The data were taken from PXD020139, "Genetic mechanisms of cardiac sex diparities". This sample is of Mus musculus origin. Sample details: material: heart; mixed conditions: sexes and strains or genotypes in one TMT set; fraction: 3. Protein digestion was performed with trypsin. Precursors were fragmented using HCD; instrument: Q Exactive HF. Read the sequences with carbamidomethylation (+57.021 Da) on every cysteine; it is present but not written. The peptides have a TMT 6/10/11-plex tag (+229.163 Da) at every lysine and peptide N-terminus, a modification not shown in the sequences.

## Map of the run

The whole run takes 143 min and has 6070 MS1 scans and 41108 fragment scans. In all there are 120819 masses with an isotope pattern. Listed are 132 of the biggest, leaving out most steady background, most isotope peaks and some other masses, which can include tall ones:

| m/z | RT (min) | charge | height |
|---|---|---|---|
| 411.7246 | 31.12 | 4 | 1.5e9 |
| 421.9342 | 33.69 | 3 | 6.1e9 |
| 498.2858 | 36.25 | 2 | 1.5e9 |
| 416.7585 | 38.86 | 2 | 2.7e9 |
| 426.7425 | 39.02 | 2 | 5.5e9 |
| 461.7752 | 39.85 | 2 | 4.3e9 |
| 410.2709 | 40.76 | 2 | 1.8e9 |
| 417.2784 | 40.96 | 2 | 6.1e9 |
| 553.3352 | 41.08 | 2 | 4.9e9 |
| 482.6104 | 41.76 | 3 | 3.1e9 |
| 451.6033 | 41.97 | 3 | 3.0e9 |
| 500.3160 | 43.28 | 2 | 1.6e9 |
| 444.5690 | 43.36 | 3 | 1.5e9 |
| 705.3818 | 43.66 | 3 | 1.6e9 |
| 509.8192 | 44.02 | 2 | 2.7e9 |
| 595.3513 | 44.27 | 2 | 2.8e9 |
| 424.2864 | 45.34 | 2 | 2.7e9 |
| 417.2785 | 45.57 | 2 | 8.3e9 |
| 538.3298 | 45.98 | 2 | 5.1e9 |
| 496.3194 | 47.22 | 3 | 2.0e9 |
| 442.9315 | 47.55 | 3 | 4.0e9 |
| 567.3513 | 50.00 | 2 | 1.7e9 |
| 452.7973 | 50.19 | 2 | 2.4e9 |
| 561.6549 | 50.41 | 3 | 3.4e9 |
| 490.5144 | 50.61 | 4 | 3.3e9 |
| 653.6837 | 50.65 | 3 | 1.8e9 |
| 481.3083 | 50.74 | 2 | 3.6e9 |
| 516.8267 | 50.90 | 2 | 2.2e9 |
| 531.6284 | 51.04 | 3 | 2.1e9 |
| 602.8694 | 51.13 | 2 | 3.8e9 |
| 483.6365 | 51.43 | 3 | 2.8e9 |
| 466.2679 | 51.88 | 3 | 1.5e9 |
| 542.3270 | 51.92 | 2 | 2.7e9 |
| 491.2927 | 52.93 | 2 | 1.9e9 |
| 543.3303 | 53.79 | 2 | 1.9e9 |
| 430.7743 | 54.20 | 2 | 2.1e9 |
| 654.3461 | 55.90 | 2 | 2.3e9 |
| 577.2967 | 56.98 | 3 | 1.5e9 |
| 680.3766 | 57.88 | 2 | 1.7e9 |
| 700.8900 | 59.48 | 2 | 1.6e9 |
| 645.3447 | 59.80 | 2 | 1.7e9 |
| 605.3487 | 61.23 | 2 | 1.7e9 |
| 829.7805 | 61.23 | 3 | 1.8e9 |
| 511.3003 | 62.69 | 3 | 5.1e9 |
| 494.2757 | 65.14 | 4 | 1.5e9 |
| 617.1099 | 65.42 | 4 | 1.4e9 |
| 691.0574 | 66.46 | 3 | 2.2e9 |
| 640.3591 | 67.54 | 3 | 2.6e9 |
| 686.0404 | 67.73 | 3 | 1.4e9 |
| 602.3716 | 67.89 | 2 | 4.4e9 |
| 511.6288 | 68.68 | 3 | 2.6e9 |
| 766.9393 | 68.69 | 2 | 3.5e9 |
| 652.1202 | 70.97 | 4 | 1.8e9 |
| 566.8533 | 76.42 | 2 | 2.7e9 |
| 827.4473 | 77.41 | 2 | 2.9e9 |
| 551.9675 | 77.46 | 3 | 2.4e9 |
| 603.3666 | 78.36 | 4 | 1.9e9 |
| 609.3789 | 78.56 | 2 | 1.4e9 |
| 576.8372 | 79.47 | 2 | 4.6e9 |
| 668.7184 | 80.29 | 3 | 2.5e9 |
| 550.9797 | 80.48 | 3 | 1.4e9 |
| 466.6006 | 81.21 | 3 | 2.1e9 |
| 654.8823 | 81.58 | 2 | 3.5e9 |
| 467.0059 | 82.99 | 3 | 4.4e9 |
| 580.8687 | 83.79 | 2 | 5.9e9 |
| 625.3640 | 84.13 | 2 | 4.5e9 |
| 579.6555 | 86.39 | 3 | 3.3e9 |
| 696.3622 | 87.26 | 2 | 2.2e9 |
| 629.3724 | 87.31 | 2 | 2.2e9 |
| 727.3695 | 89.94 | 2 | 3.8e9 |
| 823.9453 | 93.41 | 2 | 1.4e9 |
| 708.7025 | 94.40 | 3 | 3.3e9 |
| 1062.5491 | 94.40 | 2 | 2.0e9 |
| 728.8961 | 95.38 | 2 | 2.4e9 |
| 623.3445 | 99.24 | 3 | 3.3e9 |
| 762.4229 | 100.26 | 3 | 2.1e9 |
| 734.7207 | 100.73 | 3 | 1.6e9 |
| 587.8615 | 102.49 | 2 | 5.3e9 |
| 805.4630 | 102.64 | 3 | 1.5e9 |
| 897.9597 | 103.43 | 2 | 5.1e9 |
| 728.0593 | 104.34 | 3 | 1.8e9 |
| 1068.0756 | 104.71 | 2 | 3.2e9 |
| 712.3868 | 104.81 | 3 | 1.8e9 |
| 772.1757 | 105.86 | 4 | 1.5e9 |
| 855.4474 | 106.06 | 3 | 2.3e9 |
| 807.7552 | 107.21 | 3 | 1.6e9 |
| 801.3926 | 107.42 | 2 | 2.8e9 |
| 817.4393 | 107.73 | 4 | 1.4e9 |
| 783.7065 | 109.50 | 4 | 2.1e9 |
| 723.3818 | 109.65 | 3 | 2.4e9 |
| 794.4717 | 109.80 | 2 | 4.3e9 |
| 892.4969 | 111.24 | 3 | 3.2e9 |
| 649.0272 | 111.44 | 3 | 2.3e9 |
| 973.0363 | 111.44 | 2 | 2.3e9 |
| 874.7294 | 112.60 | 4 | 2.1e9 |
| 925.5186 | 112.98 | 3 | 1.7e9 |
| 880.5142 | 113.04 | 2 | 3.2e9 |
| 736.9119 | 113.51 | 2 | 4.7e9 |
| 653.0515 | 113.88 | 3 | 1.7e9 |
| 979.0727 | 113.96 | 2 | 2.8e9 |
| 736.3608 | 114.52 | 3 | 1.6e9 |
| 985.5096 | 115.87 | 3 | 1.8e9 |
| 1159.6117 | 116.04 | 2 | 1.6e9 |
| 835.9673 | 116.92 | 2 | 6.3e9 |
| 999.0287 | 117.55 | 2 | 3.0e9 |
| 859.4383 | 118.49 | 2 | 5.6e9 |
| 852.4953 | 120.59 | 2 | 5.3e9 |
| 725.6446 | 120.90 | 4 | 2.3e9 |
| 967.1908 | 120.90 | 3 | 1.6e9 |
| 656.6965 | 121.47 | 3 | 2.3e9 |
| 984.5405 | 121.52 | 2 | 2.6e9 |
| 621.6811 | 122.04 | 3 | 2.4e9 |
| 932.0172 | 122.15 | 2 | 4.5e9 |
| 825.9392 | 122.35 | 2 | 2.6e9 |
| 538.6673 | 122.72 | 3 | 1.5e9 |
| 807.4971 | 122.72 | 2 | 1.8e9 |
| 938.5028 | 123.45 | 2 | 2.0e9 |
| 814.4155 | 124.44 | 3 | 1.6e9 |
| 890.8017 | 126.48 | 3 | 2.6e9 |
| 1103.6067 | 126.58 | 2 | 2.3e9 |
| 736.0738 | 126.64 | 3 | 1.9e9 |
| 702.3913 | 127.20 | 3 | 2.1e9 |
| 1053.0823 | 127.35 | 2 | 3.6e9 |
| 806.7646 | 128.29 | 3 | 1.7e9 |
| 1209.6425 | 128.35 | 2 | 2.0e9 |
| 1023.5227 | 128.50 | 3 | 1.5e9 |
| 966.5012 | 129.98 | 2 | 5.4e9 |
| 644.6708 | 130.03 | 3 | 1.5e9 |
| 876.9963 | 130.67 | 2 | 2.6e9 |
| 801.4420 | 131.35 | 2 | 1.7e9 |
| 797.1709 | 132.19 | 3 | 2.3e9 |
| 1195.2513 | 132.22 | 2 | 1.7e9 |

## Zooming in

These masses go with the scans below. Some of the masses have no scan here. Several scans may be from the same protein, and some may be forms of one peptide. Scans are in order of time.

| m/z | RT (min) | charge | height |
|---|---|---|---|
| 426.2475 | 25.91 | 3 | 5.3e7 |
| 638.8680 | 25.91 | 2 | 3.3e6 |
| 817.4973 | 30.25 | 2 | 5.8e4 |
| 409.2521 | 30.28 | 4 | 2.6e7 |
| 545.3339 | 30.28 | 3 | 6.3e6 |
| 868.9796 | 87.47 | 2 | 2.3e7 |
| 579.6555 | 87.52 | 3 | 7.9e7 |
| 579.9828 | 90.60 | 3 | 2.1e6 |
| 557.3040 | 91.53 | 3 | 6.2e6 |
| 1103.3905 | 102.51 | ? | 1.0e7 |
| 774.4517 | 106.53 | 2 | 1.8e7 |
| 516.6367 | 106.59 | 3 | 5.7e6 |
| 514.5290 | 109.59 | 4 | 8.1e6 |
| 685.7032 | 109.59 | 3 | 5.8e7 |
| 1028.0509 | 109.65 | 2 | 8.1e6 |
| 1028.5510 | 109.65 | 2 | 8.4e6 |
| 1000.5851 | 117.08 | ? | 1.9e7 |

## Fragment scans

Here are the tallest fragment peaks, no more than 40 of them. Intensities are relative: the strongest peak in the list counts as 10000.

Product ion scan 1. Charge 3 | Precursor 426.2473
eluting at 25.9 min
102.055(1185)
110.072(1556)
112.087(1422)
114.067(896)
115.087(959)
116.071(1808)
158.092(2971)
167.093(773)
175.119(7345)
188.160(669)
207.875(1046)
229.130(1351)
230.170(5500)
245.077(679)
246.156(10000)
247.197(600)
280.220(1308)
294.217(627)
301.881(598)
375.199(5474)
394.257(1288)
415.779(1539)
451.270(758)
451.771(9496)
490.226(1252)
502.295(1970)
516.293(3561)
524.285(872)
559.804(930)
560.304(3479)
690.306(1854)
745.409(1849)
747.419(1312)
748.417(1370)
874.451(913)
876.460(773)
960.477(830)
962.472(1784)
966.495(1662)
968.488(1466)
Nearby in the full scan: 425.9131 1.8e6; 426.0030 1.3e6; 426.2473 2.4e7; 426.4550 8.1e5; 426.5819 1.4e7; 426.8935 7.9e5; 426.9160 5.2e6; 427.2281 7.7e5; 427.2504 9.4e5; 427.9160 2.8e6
Fragment matches: y2 246.16; b4++ 451.77; y1 175.12; tag ion 230.17; y3 375.20; b5++ 516.29; y1-NH3 158.09; y6 690.31; R-NH3 immonium 112.09; y2-NH3 229.13; b3++ 394.26; y4 490.23; E immonium 102.06; internal ED 245.08; b1++ 294.22
First choice: KAEDEAR
Assignment confidence: 99%
From: Troponin T, cardiac muscle (Tnnt2, P50752)

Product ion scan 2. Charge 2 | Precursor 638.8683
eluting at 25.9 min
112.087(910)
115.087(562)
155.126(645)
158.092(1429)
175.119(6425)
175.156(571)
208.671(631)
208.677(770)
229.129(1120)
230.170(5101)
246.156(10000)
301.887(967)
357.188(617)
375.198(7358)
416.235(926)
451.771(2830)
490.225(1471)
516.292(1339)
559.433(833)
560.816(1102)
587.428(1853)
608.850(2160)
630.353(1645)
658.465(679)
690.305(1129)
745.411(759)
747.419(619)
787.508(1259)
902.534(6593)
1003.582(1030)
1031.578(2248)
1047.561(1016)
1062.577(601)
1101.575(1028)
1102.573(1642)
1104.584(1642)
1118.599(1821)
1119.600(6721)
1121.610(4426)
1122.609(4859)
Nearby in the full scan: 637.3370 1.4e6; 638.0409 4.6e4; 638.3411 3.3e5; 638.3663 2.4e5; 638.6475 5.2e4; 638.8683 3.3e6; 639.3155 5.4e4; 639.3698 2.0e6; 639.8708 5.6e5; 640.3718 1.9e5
Same neutral mass as scan 1, in a different charge state and at about the same time. Recurring here: scan 1's b4++, b5++, y1, y2, y3, y4 and y6.
Fragment matches: y2 246.16; y3 375.20; b4 902.53; y1 175.12; tag ion 230.17; b4++ 451.77; b5 1031.58; b1 587.43; precursor-NH3++ 630.35; y4 490.23; y1-NH3 158.09; b5++ 516.29; b3 787.51; y6 690.31; y2-NH3 229.13; a5 1003.58; R-NH3 immonium 112.09; a1 559.43; b2 658.47; y3-H2O 357.19
First choice: KAEDEAR
Assignment confidence: 99%
From: Troponin T, cardiac muscle (Tnnt2, P50752)

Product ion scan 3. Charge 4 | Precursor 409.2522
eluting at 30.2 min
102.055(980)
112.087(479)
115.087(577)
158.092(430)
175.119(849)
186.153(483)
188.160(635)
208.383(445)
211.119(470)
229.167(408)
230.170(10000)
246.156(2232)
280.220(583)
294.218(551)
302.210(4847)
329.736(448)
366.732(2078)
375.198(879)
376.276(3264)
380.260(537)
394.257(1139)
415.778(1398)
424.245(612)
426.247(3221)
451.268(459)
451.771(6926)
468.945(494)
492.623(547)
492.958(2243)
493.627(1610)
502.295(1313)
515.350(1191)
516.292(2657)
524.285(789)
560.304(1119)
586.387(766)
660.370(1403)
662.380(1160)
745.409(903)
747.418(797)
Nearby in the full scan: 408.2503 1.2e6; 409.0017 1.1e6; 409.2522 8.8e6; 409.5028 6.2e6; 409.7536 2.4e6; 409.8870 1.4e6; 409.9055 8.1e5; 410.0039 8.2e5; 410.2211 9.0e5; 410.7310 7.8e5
Against scan 1, the neutral mass is about 357.26 Da heavier. Shared peaks include scan 1's b1++, b3++, b4++ and b5++.
Fragment matches: tag ion 230.17; b4++ 451.77; y3++ 302.21; y1 376.28; b5++ 516.29; y4++ 366.73; y2-NH3 515.35; b3++ 394.26; E immonium 102.06; y7++ 524.29; y3-NH3 586.39; y5++ 424.25; b1++ 294.22; R-NH3 immonium 112.09; b2++ 329.74
First choice: KAEDEARK
Assignment confidence: 99%
From: Troponin T, cardiac muscle (Tnnt2, P50752)

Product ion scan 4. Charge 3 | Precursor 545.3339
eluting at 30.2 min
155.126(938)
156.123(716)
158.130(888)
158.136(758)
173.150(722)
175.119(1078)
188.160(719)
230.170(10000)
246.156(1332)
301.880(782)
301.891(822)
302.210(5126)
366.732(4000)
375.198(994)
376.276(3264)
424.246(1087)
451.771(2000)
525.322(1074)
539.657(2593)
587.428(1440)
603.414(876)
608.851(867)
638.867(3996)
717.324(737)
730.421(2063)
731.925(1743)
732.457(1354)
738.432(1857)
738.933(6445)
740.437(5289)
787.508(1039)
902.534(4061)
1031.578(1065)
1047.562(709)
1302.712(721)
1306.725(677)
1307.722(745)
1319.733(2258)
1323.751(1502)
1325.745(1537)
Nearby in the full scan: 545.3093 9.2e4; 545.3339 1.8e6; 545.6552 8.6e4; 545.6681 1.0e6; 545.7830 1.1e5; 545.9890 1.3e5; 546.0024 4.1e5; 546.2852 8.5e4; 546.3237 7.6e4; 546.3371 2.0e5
Same neutral mass as scan 3, at another charge and at about the same time. Shared peaks include scan 3's b4++, y1, y3++, y4++ and y5++.
Fragment matches: tag ion 230.17; y3++ 302.21; b4 902.53; y4++ 366.73; y1 376.28; precursor-NH3+++ 539.66; b4++ 451.77; b1 587.43; y4 732.46; y5++ 424.25; b5 1031.58; b3 787.51; y3 603.41; y7 1047.56
First choice: KAEDEARK
Assignment confidence: 99%
From: Troponin T, cardiac muscle (Tnnt2, P50752)

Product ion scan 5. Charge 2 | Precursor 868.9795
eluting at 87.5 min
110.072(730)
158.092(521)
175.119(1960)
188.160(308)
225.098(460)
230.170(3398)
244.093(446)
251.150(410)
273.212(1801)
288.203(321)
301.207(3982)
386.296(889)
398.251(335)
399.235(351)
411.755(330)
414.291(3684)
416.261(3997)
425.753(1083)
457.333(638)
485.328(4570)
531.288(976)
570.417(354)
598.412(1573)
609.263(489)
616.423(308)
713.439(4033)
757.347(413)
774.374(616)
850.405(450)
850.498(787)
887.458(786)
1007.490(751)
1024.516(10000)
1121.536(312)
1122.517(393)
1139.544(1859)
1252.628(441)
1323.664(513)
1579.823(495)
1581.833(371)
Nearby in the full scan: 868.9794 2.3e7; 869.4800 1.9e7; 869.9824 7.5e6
Fragment matches: y8 1024.52; b3 485.33; b5 713.44; y3 416.26; b1 301.21; b2 414.29; tag ion 230.17; y1 175.12; y9 1139.54; a1 273.21; b4 598.41; b6++ 425.75; y4 531.29; a2 386.30; b6 850.50; y7 887.46; y8-NH3 1007.49; H immonium 110.07; a3 457.33; y6 774.37; y1-NH3 158.09; y11 1323.66; internal NE 244.09; y10 1252.63; y6-NH3 757.35; internal HL 251.15; y9-NH3 1122.52; a4 570.42; y3-NH3 399.24; y3-H2O 398.25; y2 288.20; y9-H2O 1121.54
First choice: ALAIDHLNEDQLR
Assignment confidence: 99%
From: Troponin T, cardiac muscle (Tnnt2, P50752)

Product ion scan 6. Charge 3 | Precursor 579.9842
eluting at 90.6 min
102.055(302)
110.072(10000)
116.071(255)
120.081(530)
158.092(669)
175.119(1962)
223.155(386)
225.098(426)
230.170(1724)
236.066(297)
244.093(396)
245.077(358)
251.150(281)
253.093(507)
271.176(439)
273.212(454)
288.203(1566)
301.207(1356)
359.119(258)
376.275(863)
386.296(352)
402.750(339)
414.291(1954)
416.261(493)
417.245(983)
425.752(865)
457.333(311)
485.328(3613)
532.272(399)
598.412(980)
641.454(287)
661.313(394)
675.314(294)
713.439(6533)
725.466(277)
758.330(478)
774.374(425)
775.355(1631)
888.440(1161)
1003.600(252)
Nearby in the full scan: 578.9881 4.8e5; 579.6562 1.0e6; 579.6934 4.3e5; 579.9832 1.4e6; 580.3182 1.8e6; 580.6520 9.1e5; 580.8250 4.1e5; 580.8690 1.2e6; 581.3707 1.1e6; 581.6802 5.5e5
Against scan 5, this peptide measures about 0.99 Da heavier. Shared peaks include scan 5's b1, b2, b3, b4, b5, b6++, y1 and y2. Shifted by that mass: scan 5's y3 to 417.25, y4 to 532.27, y6 to 775.36, y7 to 888.44.
Fragment matches: H immonium 110.07; b5 713.44; b3 485.33; y1 175.12; b2 414.29; tag ion 230.17; y6 775.36; y2 288.20; b1 301.21; y7 888.44; y3 417.25; b4 598.41; b6++ 425.75; y1-NH3 158.09; internal DH 253.09; y6-NH3 758.33; a1 273.21; y2-NH3 271.18; internal DH-CO 225.10; y4 532.27; internal NE 244.09; y5 661.31; internal HL-CO 223.16; internal ED 245.08; a2 386.30; a3 457.33; E immonium 102.06; internal HL 251.15; internal NED 359.12
First choice: ALAIDHLNEDQ(deam)LR
Assignment confidence: 98%
From: Troponin T, cardiac muscle (Tnnt2, P50752)

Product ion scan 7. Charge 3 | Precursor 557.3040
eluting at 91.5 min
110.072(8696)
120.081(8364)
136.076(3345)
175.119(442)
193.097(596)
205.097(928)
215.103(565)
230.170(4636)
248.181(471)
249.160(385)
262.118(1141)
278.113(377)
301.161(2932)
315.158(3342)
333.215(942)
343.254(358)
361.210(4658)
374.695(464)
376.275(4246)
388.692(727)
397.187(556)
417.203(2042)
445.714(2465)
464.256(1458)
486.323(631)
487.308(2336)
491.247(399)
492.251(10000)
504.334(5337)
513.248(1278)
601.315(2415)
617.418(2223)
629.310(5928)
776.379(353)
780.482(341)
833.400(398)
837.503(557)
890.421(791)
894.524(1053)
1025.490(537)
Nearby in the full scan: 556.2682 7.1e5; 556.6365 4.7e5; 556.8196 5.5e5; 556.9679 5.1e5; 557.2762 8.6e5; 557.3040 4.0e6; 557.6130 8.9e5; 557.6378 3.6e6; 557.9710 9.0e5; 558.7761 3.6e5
Fragment matches: b2 492.25; H immonium 110.07; F immonium 120.08; b3 629.31; y2 504.33; b1 361.21; tag ion 230.17; y1 376.28; Y immonium 136.08; b3++ 315.16; b6++ 445.71; a3 601.32; y2-NH3 487.31; y3 617.42; b5++ 417.20; a2 464.26; internal FGG 262.12; y6 894.52; a1 333.22; internal FG 205.10; b6 890.42; b4++ 388.69; y2-H2O 486.32; y5 837.50; b5 833.40; internal GGY 278.11; b4 776.38; y4 780.48
First choice: MMHFGGYIQK
Assignment confidence: 99%
From: Troponin T, cardiac muscle (Tnnt2, P50752)

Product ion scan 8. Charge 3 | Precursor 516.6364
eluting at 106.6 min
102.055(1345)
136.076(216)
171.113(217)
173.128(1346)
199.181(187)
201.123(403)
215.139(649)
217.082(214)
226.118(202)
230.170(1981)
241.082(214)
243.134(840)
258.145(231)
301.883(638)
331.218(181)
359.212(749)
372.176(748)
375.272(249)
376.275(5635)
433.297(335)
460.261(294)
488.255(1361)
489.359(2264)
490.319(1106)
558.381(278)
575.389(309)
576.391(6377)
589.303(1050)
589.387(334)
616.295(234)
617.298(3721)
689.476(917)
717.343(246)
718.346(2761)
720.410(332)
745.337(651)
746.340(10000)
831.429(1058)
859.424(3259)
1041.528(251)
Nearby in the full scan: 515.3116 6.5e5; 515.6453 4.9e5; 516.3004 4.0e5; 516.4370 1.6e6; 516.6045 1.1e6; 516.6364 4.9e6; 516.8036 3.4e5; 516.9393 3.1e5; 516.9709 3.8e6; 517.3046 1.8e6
Fragment matches: b4 746.34; y3 576.39; y1 376.28; b3 617.30; b5 859.42; a4 718.35; y2 489.36; tag ion 230.17; b2 488.26; internal IS-CO 173.13; E immonium 102.06; a5 831.43; a3 589.30; y4 689.48; internal EL 243.13; b1 359.21; internal EEL 372.18; internal EL-CO 215.14; internal IS 201.12; a2 460.26; y3-H2O 558.38; b7-H2O 1041.53; a1 331.22
First choice: EEEELISLK
Assignment confidence: 99%
From: Troponin T, cardiac muscle (Tnnt2, P50752)

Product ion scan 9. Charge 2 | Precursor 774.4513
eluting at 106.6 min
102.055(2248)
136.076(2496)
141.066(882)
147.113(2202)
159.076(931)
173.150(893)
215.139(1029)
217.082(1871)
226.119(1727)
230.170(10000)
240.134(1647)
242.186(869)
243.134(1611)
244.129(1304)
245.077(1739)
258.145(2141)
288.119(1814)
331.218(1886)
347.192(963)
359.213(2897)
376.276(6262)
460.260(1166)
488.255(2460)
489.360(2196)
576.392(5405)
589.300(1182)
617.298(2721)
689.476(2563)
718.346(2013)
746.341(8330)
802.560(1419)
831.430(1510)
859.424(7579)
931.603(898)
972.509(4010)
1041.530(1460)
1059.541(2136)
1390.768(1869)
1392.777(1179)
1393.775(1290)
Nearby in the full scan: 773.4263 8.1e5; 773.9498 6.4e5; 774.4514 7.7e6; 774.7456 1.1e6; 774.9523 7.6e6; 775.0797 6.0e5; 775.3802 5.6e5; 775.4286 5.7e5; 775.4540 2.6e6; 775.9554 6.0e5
Same neutral mass as scan 8, at another charge and at about the same time. Recurring here: that scan's b2, b3, b4, b5, y1, y2, y3 and y4.
Fragment matches: tag ion 230.17; b4 746.34; b5 859.42; y1 376.28; y3 576.39; b6 972.51; b1 359.21; b3 617.30; y4 689.48; b2 488.26; E immonium 102.06; y2 489.36; b7 1059.54; a4 718.35; a1 331.22; internal EL 243.13; a5 831.43; b7-H2O 1041.53; y5 802.56; a3 589.30; a2 460.26; internal EL-CO 215.14; y6 931.60
First choice: EEEELISLK
Assignment confidence: 99%
From: Troponin T, cardiac muscle (Tnnt2, P50752)

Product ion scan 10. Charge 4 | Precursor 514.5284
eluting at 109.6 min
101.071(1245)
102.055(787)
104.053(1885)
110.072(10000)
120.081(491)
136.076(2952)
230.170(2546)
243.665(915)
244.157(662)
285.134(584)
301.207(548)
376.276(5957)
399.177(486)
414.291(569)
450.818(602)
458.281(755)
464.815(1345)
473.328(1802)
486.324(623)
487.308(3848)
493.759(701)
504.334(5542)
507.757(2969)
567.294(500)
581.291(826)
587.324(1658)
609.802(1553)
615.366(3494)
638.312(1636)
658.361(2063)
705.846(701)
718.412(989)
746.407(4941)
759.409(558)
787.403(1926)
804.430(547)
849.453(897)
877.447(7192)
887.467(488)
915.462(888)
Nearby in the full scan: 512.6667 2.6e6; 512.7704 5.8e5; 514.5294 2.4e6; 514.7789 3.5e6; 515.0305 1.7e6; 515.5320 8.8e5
Relative to scan 7, this peptide measures about 385.19 Da heavier. Recurring here: that scan's y1 and y2. Moved by the same mass, divided by the ion's charge: that scan's b1 to 746.41 (b5 here), b2 to 877.45 (b6 here), b3++ to 507.76 (b7++ here), b4++ to 581.29 (b8++ here), b5++ to 609.80 (b9++ here).
Fragment matches: H immonium 110.07; b6 877.45; y1 376.28; y2 504.33; b5 746.41; y2-NH3 487.31; b4 615.37; b7++ 507.76; Y immonium 136.08; tag ion 230.17; M immonium 104.05; a3 473.33; b10++ 638.31; b9++ 609.80; Q immonium 101.07; a5 718.41; a6 849.45; b8++ 581.29; y2-NH3++ 244.16; y2-H2O 486.32; internal HF 285.13; b2 414.29; b1 301.21; F immonium 120.08; internal HFGG 399.18
First choice: ALSNMMHFGGYIQK
Assignment confidence: 99%
From: Troponin T, cardiac muscle (Tnnt2, P50752)

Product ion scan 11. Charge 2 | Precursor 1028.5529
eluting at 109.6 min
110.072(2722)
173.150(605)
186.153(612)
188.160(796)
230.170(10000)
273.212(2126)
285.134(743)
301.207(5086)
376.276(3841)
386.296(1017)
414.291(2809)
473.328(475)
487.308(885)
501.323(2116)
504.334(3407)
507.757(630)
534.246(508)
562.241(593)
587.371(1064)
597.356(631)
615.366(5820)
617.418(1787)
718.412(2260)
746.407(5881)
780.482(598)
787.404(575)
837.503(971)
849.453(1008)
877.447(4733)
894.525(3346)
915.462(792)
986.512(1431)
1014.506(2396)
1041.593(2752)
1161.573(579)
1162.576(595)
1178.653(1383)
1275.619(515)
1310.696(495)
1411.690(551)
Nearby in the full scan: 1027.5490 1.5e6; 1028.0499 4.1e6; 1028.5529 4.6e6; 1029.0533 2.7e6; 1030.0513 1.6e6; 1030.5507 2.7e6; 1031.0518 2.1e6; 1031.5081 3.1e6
Fragment matches: tag ion 230.17; b5 746.41; b4 615.37; b1 301.21; b6 877.45; y1 376.28; y2 504.33; y6 894.53; b2 414.29; y7 1041.59; H immonium 110.07; b7 1014.51; a5 718.41; a1 273.21; b3 501.32; y3 617.42; a7 986.51; y8 1178.65; a4 587.37; a2 386.30; a6 849.45; y5 837.50; y2-NH3 487.31; internal HF 285.13; b4-H2O 597.36; b7++ 507.76; y4 780.48; b8 isotope 1162.58; b8 1161.57; b10 1275.62; a3 473.33
First choice: ALSNMMHFGGYIQK at M+1
Assignment confidence: 99%
From: Troponin T, cardiac muscle (Tnnt2, P50752)

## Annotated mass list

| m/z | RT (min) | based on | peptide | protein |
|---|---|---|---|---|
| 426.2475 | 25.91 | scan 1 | KAEDEAR | Tnnt2 |
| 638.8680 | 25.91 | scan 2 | KAEDEAR | Tnnt2 |
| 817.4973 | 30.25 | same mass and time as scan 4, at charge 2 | KAEDEARK | Tnnt2 |
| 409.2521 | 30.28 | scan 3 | KAEDEARK | Tnnt2 |
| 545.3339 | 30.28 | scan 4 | KAEDEARK | Tnnt2 |
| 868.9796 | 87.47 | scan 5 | ALAIDHLNEDQLR | Tnnt2 |
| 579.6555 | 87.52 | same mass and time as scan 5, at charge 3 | ALAIDHLNEDQLR | Tnnt2 |
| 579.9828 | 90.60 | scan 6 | ALAIDHLNEDQ(deam)LR | Tnnt2 |
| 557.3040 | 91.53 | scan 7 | MMHFGGYIQK | Tnnt2 |
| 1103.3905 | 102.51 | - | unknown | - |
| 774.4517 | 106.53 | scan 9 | EEEELISLK | Tnnt2 |
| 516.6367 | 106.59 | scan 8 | EEEELISLK | Tnnt2 |
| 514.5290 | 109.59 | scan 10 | ALSNMMHFGGYIQK | Tnnt2 |
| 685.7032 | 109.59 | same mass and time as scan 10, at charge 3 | ALSNMMHFGGYIQK | Tnnt2 |
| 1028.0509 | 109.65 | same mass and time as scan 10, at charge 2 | ALSNMMHFGGYIQK | Tnnt2 |
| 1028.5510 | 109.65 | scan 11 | ALSNMMHFGGYIQK at M+1 | Tnnt2 |
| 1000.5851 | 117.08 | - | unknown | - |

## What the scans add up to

- Scans 1, 2, 3, 4, 5, 6, 7, 8, 9, 10 and 11: 6 peptides of Troponin T, cardiac muscle (Tnnt2, P50752). These scans cover residues 129-137, 180-187, 190-203 and 231-243 of its 301 residues.